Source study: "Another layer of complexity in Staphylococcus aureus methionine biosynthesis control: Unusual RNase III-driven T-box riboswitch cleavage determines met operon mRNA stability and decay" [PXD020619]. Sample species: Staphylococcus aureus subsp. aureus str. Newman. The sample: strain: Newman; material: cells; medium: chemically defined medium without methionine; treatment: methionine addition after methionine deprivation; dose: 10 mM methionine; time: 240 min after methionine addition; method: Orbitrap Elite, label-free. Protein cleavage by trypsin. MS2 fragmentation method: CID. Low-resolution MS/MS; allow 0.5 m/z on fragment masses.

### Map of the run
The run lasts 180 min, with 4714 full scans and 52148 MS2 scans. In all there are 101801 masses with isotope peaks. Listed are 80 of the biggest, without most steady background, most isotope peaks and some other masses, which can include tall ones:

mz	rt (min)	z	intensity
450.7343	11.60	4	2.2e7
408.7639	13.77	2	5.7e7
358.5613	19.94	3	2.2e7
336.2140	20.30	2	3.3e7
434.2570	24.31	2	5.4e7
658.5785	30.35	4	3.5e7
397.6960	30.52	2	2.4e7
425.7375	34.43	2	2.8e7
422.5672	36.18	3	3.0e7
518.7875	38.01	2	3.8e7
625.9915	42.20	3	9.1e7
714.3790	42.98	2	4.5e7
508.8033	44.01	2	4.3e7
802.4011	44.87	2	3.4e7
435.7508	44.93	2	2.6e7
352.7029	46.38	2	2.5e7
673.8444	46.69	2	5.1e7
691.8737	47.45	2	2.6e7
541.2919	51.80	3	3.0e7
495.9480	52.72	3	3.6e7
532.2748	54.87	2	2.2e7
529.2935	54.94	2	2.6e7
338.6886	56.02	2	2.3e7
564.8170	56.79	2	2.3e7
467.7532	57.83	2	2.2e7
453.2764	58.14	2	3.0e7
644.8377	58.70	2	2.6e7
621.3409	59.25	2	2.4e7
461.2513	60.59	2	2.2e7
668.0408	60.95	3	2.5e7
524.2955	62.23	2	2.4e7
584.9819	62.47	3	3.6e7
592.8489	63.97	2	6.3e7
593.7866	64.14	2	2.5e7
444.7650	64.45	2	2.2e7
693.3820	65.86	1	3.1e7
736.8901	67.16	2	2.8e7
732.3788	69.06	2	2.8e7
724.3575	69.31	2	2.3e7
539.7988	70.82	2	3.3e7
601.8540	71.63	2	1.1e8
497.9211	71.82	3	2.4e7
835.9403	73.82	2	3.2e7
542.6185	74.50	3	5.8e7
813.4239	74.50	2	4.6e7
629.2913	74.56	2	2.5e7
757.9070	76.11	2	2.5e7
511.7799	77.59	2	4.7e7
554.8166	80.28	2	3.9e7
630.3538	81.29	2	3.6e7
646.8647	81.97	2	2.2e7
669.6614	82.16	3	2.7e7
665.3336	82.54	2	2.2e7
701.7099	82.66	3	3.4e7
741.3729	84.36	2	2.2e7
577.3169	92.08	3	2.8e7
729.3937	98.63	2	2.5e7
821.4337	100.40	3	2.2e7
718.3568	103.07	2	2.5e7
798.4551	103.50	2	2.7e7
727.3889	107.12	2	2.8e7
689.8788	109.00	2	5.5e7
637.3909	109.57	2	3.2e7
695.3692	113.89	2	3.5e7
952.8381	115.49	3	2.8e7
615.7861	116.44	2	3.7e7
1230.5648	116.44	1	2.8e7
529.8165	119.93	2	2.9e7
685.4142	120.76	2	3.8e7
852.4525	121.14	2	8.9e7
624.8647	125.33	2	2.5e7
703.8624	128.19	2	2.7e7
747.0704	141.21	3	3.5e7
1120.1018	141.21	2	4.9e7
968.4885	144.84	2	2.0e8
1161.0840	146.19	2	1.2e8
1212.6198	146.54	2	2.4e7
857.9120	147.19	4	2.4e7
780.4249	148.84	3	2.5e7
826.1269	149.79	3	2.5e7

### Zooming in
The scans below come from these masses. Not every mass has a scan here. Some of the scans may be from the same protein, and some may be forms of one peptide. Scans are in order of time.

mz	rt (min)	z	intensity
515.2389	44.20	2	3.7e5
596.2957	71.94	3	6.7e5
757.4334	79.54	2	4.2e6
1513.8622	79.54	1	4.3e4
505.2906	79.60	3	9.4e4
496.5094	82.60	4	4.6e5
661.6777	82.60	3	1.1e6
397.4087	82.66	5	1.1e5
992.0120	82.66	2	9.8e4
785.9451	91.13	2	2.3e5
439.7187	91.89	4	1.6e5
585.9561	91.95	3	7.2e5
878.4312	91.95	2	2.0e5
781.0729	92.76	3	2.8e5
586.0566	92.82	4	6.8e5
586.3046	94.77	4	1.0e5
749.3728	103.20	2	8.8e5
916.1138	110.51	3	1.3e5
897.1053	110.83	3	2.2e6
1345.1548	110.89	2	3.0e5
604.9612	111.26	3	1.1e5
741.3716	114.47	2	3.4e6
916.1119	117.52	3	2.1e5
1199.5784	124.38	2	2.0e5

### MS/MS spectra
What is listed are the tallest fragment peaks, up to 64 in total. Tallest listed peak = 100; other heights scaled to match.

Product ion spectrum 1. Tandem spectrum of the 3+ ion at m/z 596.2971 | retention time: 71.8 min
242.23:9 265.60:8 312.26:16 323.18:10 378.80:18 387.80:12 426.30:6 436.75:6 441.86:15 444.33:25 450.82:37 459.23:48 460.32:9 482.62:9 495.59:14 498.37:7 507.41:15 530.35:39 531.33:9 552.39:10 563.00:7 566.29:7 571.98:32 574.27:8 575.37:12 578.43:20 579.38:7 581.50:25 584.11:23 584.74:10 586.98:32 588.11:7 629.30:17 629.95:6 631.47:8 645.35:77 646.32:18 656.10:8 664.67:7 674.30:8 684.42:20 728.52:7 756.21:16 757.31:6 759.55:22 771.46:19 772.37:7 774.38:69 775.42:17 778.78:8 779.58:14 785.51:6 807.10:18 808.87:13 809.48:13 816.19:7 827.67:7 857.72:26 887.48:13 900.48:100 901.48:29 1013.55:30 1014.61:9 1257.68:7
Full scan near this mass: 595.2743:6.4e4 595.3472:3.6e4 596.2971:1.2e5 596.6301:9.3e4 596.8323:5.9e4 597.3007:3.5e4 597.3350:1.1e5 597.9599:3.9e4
Proposed sequence: [Carbamidomethyl]-IVREESELEDAFHR
Confidence: fairly confident
Protein: Pyruvate carboxylase (pycA, A0A0H3JRU9)
What each peak is: a2+ 242.23 | y4++ 265.60 | y2+ 312.26 | y5++ 323.18 | y6++ 387.80 | b3+ 426.30 | b7-H2O++ 441.86 | y7++ 444.33 | b7++ 450.82 | y3+ 459.23 | y3+ M+1 460.32 | b8-H2O++ 498.37 | b8++ 507.41 | y4+ 530.35 | y4+ M+1 531.33 | y9++ 552.39 | b9-H2O++ 563.00 | b9++ 571.98 | b10++ 629.30 | y5+ 645.35 | y5+ M+1 646.32 | b5+ 684.42 | y12++ 759.55 | b6+ 771.46 | b6+ M+1 772.37 | y6+ 774.38 | y6+ M+1 775.42 | b13++ 807.10 | y13++ 808.87 | y7+ 887.48 | b7+ 900.48 | b7+ M+1 901.48 | b8+ 1013.55 | b8+ M+1 1014.61 | b10+ 1257.68

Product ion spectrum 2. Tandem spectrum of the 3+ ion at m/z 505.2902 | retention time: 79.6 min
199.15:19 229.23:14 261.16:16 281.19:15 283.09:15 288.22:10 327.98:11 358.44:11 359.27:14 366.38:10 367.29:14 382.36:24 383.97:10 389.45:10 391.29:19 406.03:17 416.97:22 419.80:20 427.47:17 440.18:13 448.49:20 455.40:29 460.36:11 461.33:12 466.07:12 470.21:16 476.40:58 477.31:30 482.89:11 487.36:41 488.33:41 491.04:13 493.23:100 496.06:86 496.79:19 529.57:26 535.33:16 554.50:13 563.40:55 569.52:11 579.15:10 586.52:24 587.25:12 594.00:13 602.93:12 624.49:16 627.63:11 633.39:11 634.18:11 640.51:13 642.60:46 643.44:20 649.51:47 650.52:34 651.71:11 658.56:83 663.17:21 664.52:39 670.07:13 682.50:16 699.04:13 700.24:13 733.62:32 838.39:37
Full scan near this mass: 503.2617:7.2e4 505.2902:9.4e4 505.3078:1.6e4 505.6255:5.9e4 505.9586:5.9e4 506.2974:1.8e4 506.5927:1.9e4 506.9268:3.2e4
Proposed sequence: VVEVAPSVGLSSTLR
Confidence: confident
Protein: a variant or close relative of Pyruvate carboxylase (pycA, A0A0H3JRU9)
What each peak is: b2+ 199.15 | y2+ 288.22 | y7++ 367.29 | y3+ 389.45 | b8++ 391.29 | y8++ 416.97 | b9++ 419.80 | b4+ 427.47 | y9++ 460.36 | y4+ 476.40 | y5+ 563.40 | y12++ 594.00 | y13++ 658.56 | b7+ 682.50 | y7+ 733.62 | b9+ 838.39

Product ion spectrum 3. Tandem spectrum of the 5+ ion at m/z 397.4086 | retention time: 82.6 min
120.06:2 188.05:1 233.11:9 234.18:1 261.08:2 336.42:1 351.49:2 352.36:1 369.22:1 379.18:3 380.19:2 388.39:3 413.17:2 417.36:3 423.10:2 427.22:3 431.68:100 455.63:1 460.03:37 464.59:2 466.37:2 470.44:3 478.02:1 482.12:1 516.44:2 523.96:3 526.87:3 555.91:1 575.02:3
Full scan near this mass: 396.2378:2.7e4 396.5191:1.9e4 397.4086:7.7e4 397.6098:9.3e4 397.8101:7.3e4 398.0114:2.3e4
Proposed sequence: FIGPHLEHLDMFGDKVK
Confidence: fairly confident
Protein: Pyruvate carboxylase (pycA, A0A0H3JRU9)
What each peak is: a2+ 233.11 | b2+ 261.08 | y8++ 470.44 | y9++ 526.87

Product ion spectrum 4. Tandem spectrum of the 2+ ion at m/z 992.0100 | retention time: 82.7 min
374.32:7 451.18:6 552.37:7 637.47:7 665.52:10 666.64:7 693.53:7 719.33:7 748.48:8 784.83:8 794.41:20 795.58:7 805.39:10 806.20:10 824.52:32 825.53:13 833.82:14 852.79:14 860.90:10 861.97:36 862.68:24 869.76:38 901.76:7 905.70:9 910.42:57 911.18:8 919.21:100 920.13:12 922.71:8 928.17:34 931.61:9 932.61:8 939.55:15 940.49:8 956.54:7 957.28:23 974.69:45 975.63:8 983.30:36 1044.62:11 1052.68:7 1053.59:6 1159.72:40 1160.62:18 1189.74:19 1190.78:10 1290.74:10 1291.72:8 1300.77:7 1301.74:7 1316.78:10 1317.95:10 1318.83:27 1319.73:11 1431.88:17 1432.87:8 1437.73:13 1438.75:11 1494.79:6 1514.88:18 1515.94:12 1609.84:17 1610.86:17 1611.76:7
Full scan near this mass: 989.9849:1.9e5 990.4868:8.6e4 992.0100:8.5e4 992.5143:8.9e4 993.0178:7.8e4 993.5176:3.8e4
Proposed sequence: FIGPHLEHLDMFGDKVK
Confidence: confident
Protein: Pyruvate carboxylase (pycA, A0A0H3JRU9)
What each peak is: y3+ 374.32 | b5+ 552.37 | a6+ 637.47 | b6+ 665.52 | y6+ 693.53 | b7+ 794.41 | b7+ M+1 795.58 | y7+ 824.52 | y7+ M+1 825.53 | y14++ 833.82 | y15++ 861.97 | b15++ 869.76 | b8+ 931.61 | y8+ 939.55 | y8+ M+1 940.49 | precursor-H2O++ 983.30 | b9+ 1044.62 | y9+ 1052.68 | y9+ M+1 1053.59 | b10+ 1159.72 | b10+ M+1 1160.62 | y10+ 1189.74 | y10+ M+1 1190.78 | b11+ 1290.74 | b11+ M+1 1291.72 | y11-H2O+ 1300.77 | y11-NH3+ 1301.74 | y11+ 1318.83 | y11+ M+1 1319.73 | y12+ 1431.88 | y12+ M+1 1432.87 | b12+ 1437.73 | b12+ M+1 1438.75 | b13+ 1494.79 | b14+ 1609.84 | b14+ M+1 1610.86

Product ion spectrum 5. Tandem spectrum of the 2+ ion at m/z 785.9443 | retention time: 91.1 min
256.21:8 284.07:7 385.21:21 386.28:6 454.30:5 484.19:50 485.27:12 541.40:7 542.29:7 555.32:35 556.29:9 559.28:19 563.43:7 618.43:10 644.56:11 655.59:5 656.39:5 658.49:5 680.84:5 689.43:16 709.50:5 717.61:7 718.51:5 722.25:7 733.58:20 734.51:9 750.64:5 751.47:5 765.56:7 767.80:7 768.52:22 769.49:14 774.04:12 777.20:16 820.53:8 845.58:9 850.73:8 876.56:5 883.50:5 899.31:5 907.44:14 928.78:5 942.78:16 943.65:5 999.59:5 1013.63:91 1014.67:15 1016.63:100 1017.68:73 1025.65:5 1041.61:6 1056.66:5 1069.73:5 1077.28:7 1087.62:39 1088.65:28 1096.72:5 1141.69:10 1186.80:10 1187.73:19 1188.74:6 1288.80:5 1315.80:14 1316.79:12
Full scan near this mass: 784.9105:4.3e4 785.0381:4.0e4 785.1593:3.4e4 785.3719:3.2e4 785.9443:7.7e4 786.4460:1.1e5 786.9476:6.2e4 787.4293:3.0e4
Proposed sequence: [Carbamidomethyl]-VVEVAPSVGLSSTLR
Confidence: tentative
Protein: a variant or close relative of Pyruvate carboxylase (pycA, A0A0H3JRU9), if the peptide is right
What each peak is: b2+ 256.21 | b3+ 385.21 | b3+ M+1 386.28 | b4+ 484.19 | b4+ M+1 485.27 | b5+ 555.32 | b5+ M+1 556.29 | y5+ 563.43 | y7+ 733.58 | y7+ M+1 734.51 | precursor-H2O++ 777.20 | b8-H2O+ 820.53 | y10-NH3+ 999.59 | y10+ 1016.63 | y10+ M+1 1017.68 | y11-H2O+ 1069.73 | y11+ 1087.62 | y11+ M+1 1088.65 | y12+ 1186.80 | y13+ 1315.80 | y13+ M+1 1316.79

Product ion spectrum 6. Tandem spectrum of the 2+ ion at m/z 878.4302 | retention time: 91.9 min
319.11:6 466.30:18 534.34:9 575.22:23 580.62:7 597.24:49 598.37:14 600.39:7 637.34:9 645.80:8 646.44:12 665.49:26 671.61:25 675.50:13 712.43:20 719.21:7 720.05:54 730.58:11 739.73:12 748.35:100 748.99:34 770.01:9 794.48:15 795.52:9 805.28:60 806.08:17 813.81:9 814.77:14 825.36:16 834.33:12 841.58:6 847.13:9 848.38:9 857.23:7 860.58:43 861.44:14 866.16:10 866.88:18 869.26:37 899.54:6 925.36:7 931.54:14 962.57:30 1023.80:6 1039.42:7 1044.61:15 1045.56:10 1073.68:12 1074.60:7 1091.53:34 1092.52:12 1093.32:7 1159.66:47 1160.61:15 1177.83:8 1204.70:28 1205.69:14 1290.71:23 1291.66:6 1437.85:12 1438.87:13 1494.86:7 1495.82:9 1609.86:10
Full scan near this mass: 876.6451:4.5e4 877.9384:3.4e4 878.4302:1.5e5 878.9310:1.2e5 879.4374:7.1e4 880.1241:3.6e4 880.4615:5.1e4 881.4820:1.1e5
Against scan 4, this peptide measures about 227.16 Da lighter. The peaks in common include that scan's b7+, b8+, b9+, b10+, b11+, b12+, b13+ and b14+. Shifted by that mass: that scan's y6+ to 466.30 (y4+ here), y7+ to 597.24 (y5+ here), y8+ to 712.43 (y6+ here), y9+ to 825.36 (y7+ here), y10+ to 962.57 (y8+ here).
Proposed sequence: FIGPHLEHLDMFGDK
Confidence: confident
Protein: Pyruvate carboxylase (pycA, A0A0H3JRU9)
What each peak is: y3+ 319.11 | y4+ 466.30 | b5-H2O+ 534.34 | b10++ 580.62 | y5+ 597.24 | y5+ M+1 598.37 | b6+ 665.49 | y11++ 671.61 | y6+ 712.43 | y12++ 720.05 | y13++ 748.35 | b7+ 794.48 | b7+ M+1 795.52 | y14++ or b14++ 805.28 | y7+ 825.36 | precursor-H2O++ 869.26 | b8+ 931.54 | y8+ 962.57 | b9+ 1044.61 | b9+ M+1 1045.56 | y9+ 1091.53 | y9+ M+1 1092.52 | b10+ 1159.66 | b10+ M+1 1160.61 | y10+ 1204.70 | y10+ M+1 1205.69 | b11+ 1290.71 | b11+ M+1 1291.66 | b12+ 1437.85 | y12+ 1438.87 | b13+ 1494.86 | y13+ 1495.82 | b14+ 1609.86

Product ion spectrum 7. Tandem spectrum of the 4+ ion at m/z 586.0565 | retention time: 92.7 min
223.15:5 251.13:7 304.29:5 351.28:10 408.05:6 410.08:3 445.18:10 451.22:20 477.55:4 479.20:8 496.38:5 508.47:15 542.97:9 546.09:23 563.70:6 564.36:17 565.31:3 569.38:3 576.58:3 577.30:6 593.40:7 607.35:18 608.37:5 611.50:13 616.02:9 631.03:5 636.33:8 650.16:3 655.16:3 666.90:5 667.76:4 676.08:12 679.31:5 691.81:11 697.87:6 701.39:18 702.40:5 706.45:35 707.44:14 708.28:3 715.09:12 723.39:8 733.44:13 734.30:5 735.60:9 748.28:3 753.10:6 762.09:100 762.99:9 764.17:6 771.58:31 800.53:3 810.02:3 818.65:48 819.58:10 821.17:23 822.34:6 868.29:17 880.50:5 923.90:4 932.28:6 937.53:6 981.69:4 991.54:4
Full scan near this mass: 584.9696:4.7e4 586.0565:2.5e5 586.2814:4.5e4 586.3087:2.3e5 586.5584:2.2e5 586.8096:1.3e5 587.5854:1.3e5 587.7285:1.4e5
Proposed sequence: HIEVQVIGDEHGNIVHLFER
Confidence: confident
Protein: Pyruvate carboxylase (pycA, A0A0H3JRU9)
What each peak is: a2+ 223.15 | b2+ 251.13 | y5++ 351.28 | y3+ 451.22 | b4+ 479.20 | b9++ 496.38 | y13+++ 508.47 | y9++ 542.97 | y14+++ 546.09 | y4+ 564.36 | y4+ M+1 565.31 | b5+ 607.35 | b5+ M+1 608.37 | y10++ 611.50 | y11++ 676.08 | y5+ 701.39 | y5+ M+1 702.40 | b6+ 706.45 | b6+ M+1 707.44 | b13++ 715.09 | b19+++ 723.39 | y12++ 733.44 | y19+++ 735.60 | y13++ 762.09 | b14++ 771.58 | y6+ 800.53 | y14++ 818.65 | b15++ 821.17 | y15++ 868.29 | y17++ 981.69 | b9+ 991.54

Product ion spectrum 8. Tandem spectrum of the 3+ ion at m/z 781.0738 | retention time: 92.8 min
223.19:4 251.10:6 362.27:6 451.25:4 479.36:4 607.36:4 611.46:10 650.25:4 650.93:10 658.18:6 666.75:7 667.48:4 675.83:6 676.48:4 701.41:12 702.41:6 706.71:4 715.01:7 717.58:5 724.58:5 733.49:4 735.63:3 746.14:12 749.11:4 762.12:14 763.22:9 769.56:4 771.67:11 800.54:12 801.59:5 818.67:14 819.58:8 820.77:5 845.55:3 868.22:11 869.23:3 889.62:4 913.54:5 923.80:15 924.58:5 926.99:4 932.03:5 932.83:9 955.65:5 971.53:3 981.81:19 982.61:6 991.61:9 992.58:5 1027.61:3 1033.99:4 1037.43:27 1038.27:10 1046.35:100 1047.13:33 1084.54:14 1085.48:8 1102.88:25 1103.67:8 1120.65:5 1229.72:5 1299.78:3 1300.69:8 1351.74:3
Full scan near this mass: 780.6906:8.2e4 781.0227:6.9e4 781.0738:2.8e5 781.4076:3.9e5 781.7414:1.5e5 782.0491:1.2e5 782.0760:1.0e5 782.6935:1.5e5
Same neutral mass as scan 7, in a different charge state and at about the same time. The peaks in common include that scan's y6+, y10++, y11++, y12++, y13++, y14++, y15++ and y17++.
Proposed sequence: HIEVQVIGDEHGNIVHLFER
Confidence: confident
Protein: Pyruvate carboxylase (pycA, A0A0H3JRU9)
What each peak is: a2+ 223.19 | b2+ 251.10 | b3-H2O+ 362.27 | y3+ 451.25 | b4+ 479.36 | b5+ 607.36 | y10++ 611.46 | y11++ 675.83 | y5+ 701.41 | y5+ M+1 702.41 | b13++ 715.01 | y12++ 733.49 | y13++ 762.12 | b14++ 771.67 | y6+ 800.54 | y14++ 818.67 | y15++ 868.22 | b16++ 889.62 | y7+ 913.54 | y16++ 932.03 | y17++ 981.81 | b9+ 991.61 | b9+ M+1 992.58 | y8+ 1027.61 | y18++ 1046.35 | y9+ or b19++ 1084.54 | y19++ 1102.88 | b10+ 1120.65

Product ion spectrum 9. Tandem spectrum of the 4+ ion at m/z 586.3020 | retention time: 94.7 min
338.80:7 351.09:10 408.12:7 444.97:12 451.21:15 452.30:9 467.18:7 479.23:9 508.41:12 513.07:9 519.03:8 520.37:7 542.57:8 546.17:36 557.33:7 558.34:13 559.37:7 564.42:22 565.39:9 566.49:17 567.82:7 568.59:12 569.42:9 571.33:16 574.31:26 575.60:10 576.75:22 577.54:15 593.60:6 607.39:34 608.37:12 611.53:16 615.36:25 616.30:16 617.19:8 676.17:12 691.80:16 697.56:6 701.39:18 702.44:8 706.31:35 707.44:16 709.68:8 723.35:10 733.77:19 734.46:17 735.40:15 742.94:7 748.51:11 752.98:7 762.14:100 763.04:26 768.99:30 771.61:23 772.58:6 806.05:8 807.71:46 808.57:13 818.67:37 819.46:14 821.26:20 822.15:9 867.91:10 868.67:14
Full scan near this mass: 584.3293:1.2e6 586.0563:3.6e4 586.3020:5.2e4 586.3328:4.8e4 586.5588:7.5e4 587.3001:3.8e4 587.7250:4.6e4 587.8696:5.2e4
Compared with scan 8, this peptide measures about 0.98 Da heavier. Shared peaks include that scan's b4+, b5+, y3+, y5+, y13++, y14++ and y15++.
Proposed sequence: HIEVQVIGDEHGN[Deamidated]IVHLFER
Confidence: leaning
Close rivals: HIEVQ[Deamidated]VIGDEHGNIVHLFER - doubtful
Same sequence; the site is what is uncertain.
Protein: Pyruvate carboxylase (pycA, A0A0H3JRU9), if the peptide is right
What each peak is, taking the likeliest candidate: y3+ 451.21 | b4+ 479.23 | y4+ 564.42 | y4+ M+1 565.39 | b5+ 607.39 | b5+ M+1 608.37 | y5+ 701.39 | y5+ M+1 702.44 | b6+ 706.31 | b6+ M+1 707.44 | y13++ 762.14 | y14++ 818.67 | y15++ 868.67

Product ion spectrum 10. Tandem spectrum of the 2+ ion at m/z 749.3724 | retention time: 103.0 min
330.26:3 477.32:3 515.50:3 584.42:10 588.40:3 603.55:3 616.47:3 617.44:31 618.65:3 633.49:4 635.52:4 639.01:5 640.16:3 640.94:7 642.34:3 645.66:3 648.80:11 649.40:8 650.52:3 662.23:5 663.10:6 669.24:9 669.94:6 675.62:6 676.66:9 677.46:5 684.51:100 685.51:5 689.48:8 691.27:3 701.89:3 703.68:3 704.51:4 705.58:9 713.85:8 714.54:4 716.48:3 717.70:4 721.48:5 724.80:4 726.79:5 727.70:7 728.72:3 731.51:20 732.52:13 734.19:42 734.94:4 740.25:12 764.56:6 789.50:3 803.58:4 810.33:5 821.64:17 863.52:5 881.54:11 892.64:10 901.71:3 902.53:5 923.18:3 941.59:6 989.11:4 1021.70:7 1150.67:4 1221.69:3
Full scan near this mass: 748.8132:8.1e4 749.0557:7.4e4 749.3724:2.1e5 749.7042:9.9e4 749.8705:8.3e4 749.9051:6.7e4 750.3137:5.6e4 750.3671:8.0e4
Proposed sequence: EFAEEAGFPLM[Oxidation]IK
Confidence: confident
Protein: Pyruvate carboxylase (pycA, A0A0H3JRU9)
What each peak is: b3-H2O+ 330.26 | b4+ 477.32 | b5-H2O+ 588.40 | y5+ 617.44 | a6+ 649.40 | b7-H2O+ 716.48 | precursor-H2O++ 740.25 | y6+ 764.56 | y7-H2O+ 803.58 | y7+ 821.64 | b8-H2O+ 863.52 | b8+ 881.54 | y8+ 892.64 | y9+ 1021.70 | y10+ 1150.67

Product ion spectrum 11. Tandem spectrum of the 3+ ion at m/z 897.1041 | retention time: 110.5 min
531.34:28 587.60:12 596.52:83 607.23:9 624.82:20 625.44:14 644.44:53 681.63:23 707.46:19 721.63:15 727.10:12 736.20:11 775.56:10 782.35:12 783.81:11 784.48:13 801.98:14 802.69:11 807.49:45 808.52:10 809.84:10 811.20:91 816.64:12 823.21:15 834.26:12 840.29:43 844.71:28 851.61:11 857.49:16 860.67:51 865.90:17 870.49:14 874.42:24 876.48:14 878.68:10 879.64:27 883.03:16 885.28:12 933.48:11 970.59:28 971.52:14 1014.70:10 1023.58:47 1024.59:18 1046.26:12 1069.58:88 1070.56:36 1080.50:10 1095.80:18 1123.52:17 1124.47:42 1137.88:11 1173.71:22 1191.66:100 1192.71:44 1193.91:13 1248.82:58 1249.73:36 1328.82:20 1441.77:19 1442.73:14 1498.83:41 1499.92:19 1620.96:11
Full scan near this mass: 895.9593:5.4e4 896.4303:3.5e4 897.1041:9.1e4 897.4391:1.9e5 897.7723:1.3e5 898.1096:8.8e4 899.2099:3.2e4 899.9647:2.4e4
Proposed sequence: YKADESYLVGSDLGPAESYLNIER
Confidence: confident
Protein: Pyruvate carboxylase (pycA, A0A0H3JRU9)
What each peak is: y4+ 531.34 | y10++ 596.52 | b5+ or b11++ 607.23 | y5+ 644.44 | y12++ 681.63 | b13++ 721.63 | y14++ 782.35 | y15-H2O++ 801.98 | y6+ 807.49 | y6+ M+1 808.52 | y15++ 811.20 | b16++ 834.26 | y16-H2O++ 851.61 | b7+ 857.49 | y16++ 860.67 | y7-H2O+ 876.48 | b8+ 970.59 | b8+ M+1 971.52 | b19-H2O++ 1014.70 | y8+ 1023.58 | y8+ M+1 1024.59 | b9+ 1069.58 | b9+ M+1 1070.56 | y10+ 1191.66 | y10+ M+1 1192.71 | y11+ 1248.82 | y11+ M+1 1249.73 | b13+ 1441.77 | b13+ M+1 1442.73 | b14+ 1498.83 | b14+ M+1 1499.92 | y15+ 1620.96

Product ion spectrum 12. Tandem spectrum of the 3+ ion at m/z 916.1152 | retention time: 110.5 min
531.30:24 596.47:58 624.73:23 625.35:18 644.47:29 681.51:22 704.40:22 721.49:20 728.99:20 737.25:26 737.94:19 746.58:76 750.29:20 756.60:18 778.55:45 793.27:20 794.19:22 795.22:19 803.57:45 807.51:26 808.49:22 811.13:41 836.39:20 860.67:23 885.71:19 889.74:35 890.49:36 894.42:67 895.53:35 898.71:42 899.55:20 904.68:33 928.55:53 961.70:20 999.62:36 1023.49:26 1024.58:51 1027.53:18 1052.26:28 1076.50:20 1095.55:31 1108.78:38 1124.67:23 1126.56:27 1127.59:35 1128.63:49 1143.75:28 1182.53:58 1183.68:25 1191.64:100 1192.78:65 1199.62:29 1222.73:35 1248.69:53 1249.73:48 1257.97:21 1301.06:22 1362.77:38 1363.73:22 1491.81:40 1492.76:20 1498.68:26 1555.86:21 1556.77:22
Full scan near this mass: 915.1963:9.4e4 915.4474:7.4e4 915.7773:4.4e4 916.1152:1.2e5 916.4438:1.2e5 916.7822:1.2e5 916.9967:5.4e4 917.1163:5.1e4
Proposed sequence: YK[Carbamidomethyl]ADESYLVGSDLGPAESYLNIER
Confidence: doubtful
Close rivals: [Carbamidomethyl]-YKADESYLVGSDLGPAESYLNIER - doubtful; YKAD[Carbamidomethyl]ESYLVGSDLGPAESYLNIER - doubtful; YKADE[Carbamidomethyl]SYLVGSDLGPAESYLNIER - doubtful
Same sequence; the site is what is uncertain.
Protein: Pyruvate carboxylase (pycA, A0A0H3JRU9), if the peptide is right
What each peak is, taking the likeliest candidate: y4+ 531.30 | y10++ 596.47 | y5+ 644.47 | y12++ 681.51 | b13++ 750.29 | b14++ 778.55 | y6+ 807.51 | y15++ 811.13 | y16++ 860.67 | y7+ 894.42 | y7+ M+1 895.53 | b18-H2O++ 961.70 | y8+ 1023.49 | b8+ 1027.53 | b19++ 1052.26 | y9-H2O+ 1076.50 | b20++ 1108.78 | b9+ 1126.56 | y10+ 1191.64 | y10+ M+1 1192.78 | y22++ 1199.62 | y11+ 1248.69 | y11+ M+1 1249.73 | b13+ 1498.68 | b14+ 1555.86 | b14+ M+1 1556.77

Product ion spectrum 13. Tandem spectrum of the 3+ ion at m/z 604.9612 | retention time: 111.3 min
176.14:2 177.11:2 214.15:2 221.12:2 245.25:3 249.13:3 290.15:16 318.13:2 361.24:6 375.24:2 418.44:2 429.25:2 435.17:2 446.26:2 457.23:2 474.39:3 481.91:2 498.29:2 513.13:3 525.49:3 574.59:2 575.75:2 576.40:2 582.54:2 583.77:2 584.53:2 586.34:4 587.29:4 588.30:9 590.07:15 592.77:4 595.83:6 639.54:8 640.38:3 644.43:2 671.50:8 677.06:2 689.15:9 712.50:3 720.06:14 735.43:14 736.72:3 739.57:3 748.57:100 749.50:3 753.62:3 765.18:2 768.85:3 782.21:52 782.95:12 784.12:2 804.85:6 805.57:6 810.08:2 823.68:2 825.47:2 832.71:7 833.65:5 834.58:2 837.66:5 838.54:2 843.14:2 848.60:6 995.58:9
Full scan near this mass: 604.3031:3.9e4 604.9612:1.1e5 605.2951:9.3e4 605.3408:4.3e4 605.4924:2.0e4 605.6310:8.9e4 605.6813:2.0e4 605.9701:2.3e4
Relative to scan 6, this peptide measures about 57.02 Da heavier. Shared peaks include that scan's y7+, y11++, y12++ and y13++.
Proposed sequence: [Carbamidomethyl]-FIGPHLEHLDMFGDK
Confidence: fairly confident
Protein: Pyruvate carboxylase (pycA, A0A0H3JRU9)
What each peak is: a2+ 290.15 | b2+ 318.13 | b3+ 375.24 | y8++ 481.91 | y11++ 671.50 | y12++ 720.06 | y13++ 748.57 | y14++ 804.85 | y7+ 825.47

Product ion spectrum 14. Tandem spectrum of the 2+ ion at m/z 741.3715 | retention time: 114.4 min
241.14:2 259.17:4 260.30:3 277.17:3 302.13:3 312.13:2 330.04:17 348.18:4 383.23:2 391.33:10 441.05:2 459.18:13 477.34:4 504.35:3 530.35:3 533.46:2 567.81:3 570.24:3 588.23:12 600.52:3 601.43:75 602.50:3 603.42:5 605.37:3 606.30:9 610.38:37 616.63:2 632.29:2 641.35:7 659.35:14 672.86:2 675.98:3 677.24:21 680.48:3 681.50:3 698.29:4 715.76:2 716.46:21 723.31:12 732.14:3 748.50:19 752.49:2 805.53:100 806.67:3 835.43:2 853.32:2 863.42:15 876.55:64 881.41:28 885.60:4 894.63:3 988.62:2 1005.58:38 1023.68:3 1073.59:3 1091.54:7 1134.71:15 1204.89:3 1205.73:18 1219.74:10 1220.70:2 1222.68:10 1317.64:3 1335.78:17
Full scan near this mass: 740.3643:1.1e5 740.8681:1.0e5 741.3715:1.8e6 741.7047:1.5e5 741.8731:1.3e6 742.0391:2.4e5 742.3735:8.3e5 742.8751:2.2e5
Relative to scan 10, this peptide measures about 16.00 Da lighter. Shared peaks include that scan's b4+ and b8+. Shifted by that mass: that scan's y5+ to 601.43, y6+ to 748.50, y7+ to 805.53, y8+ to 876.55, y9+ to 1005.58.
Proposed sequence: EFAEEAGFPLMIK
Confidence: confident
Protein: Pyruvate carboxylase (pycA, A0A0H3JRU9)
What each peak is: b2-H2O+ 259.17 | b2+ 277.17 | b3+ 348.18 | y3+ 391.33 | b4-H2O+ 459.18 | b4+ 477.34 | y4+ 504.35 | y10++ 567.81 | b5-H2O+ 588.23 | y5+ 601.43 | y5+ M+1 602.50 | y11++ 603.42 | b5+ 606.30 | b6-H2O+ 659.35 | b6+ 677.24 | b7-H2O+ 716.46 | y6+ 748.50 | y7+ 805.53 | y7+ M+1 806.67 | b8-H2O+ 863.42 | y8+ 876.55 | b8+ 881.41 | y9-NH3+ 988.62 | y9+ 1005.58 | b10-H2O+ 1073.59 | b10+ 1091.54 | y10+ 1134.71 | y11+ 1205.73 | b11+ 1222.68 | b12-H2O+ 1317.64 | b12+ or y12-NH3+ 1335.78

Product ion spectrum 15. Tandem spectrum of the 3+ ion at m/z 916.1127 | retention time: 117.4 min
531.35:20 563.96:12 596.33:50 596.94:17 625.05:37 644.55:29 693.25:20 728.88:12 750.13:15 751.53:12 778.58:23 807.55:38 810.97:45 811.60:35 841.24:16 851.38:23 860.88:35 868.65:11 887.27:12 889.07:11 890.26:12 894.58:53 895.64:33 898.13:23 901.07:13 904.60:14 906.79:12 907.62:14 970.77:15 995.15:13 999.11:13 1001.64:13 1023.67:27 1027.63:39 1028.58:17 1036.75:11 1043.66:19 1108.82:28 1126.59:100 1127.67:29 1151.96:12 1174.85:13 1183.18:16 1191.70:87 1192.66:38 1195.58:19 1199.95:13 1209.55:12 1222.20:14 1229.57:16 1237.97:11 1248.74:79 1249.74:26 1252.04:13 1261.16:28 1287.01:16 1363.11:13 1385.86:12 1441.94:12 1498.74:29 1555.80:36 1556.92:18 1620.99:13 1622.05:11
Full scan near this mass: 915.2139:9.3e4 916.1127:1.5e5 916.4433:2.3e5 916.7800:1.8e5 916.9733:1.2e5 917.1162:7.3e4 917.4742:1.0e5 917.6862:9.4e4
Proposed sequence: YK[Carbamidomethyl]ADESYLVGSDLGPAESYLNIER
Confidence: doubtful
Close rivals: [Carbamidomethyl]-YKADESYLVGSDLGPAESYLNIER - doubtful; YKAD[Carbamidomethyl]ESYLVGSDLGPAESYLNIER - doubtful; YKADE[Carbamidomethyl]SYLVGSDLGPAESYLNIER - doubtful
Same sequence; the site is what is uncertain.
Protein: Pyruvate carboxylase (pycA, A0A0H3JRU9), if the peptide is right
What each peak is, taking the likeliest candidate: y4+ 531.35 | b9++ 563.96 | y10++ 596.33 | y11++ 625.05 | y5+ 644.55 | b13++ 750.13 | b6+ 751.53 | b14++ 778.58 | y6+ 807.55 | y15++ 810.97 | y16++ 860.88 | y7+ 894.58 | y7+ M+1 895.64 | b18++ 970.77 | y8+ 1023.67 | b8+ 1027.63 | b8+ M+1 1028.58 | b20++ 1108.82 | b9+ 1126.59 | b9+ M+1 1127.67 | y10+ 1191.70 | y10+ M+1 1192.66 | y22++ 1199.95 | b22++ 1222.20 | y11+ 1248.74 | y11+ M+1 1249.74 | b23++ 1287.01 | b12+ 1385.86 | b13+ 1498.74 | b14+ 1555.80 | b14+ M+1 1556.92 | y15+ 1620.99 | y15+ M+1 1622.05

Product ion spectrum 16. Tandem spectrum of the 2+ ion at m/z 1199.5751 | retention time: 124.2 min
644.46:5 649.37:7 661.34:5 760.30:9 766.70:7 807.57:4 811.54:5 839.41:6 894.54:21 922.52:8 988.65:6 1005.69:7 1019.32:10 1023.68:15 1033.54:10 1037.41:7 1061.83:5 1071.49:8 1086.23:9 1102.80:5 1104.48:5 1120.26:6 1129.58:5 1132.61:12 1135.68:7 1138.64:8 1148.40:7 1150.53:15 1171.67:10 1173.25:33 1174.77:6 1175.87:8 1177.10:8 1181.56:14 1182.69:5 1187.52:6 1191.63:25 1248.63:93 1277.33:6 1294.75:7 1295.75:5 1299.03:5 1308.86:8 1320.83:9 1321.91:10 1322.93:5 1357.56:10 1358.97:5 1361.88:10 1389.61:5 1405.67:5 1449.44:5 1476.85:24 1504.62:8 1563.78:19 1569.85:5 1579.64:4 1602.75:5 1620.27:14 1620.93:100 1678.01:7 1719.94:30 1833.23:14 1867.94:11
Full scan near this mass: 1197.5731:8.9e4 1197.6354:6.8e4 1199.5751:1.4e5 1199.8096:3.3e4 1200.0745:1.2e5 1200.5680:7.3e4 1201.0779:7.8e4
Relative to scan 11, this peptide measures about 291.15 Da lighter. Recurring here: scan 11's y5+, y8+, y10+, y11+ and y15+. Moved by the same mass: that scan's b13+ to 1150.53 (b11+ here).
Proposed sequence: ADESYLVGSDLGPAESYLNIER
Confidence: confident
Protein: Pyruvate carboxylase (pycA, A0A0H3JRU9)
What each peak is: y5+ 644.46 | b6-H2O+ 661.34 | b7-H2O+ 760.30 | y7+ 894.54 | b9+ 922.52 | y8-H2O+ 1005.69 | b10-H2O+ 1019.32 | y8+ 1023.68 | b10+ 1037.41 | b11-H2O+ 1132.61 | b11+ 1150.53 | y10-NH3+ 1174.77 | y10+ 1191.63 | y11+ 1248.63 | b14-H2O+ 1357.56 | y12+ 1361.88 | y13+ 1476.85 | b15+ 1504.62 | y14+ 1563.78 | y15-H2O+ 1602.75 | y15+ 1620.93 | y16+ 1719.94 | y17+ 1833.23 | b18+ 1867.94

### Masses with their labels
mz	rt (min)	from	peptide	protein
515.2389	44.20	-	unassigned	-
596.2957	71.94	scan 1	[Carbamidomethyl]-IVREESELEDAFHR	pycA
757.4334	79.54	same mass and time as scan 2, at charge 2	VVEVAPSVGLSSTLR	a variant or close relative of pycA
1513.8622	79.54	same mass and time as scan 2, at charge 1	VVEVAPSVGLSSTLR	a variant or close relative of pycA
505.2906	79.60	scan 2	VVEVAPSVGLSSTLR	a variant or close relative of pycA
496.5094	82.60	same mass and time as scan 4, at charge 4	FIGPHLEHLDMFGDKVK	pycA
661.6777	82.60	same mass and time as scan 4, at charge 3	FIGPHLEHLDMFGDKVK	pycA
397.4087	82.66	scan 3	FIGPHLEHLDMFGDKVK	pycA
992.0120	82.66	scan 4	FIGPHLEHLDMFGDKVK	pycA
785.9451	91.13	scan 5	[Carbamidomethyl]-VVEVAPSVGLSSTLR (only a guess)	a variant or close relative of pycA, if the peptide is right
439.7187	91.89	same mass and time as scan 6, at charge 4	FIGPHLEHLDMFGDK	pycA
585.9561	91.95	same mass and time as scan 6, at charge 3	FIGPHLEHLDMFGDK	pycA
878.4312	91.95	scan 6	FIGPHLEHLDMFGDK	pycA
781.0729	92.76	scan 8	HIEVQVIGDEHGNIVHLFER	pycA
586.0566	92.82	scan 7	HIEVQVIGDEHGNIVHLFER	pycA
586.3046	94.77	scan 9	HIEVQVIGDEHGN[Deamidated]IVHLFER (uncertain)	pycA, if the peptide is right
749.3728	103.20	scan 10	EFAEEAGFPLM[Oxidation]IK	pycA
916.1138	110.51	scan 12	YK[Carbamidomethyl]ADESYLVGSDLGPAESYLNIER (only a guess)	pycA, if the peptide is right
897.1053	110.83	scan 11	YKADESYLVGSDLGPAESYLNIER	pycA
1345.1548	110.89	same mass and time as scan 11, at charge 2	YKADESYLVGSDLGPAESYLNIER	pycA
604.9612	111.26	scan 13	[Carbamidomethyl]-FIGPHLEHLDMFGDK	pycA
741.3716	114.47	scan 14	EFAEEAGFPLMIK	pycA
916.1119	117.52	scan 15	YK[Carbamidomethyl]ADESYLVGSDLGPAESYLNIER (only a guess)	pycA, if the peptide is right
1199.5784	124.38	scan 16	ADESYLVGSDLGPAESYLNIER	pycA

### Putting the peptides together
- Scans 1, 2, 3, 4, 6, 7, 8, 10, 11, 13, 14 and 16: 8 peptides of Pyruvate carboxylase (pycA, A0A0H3JRU9) or of its close relatives. Scans 5, 9, 12 and 15 may belong here too.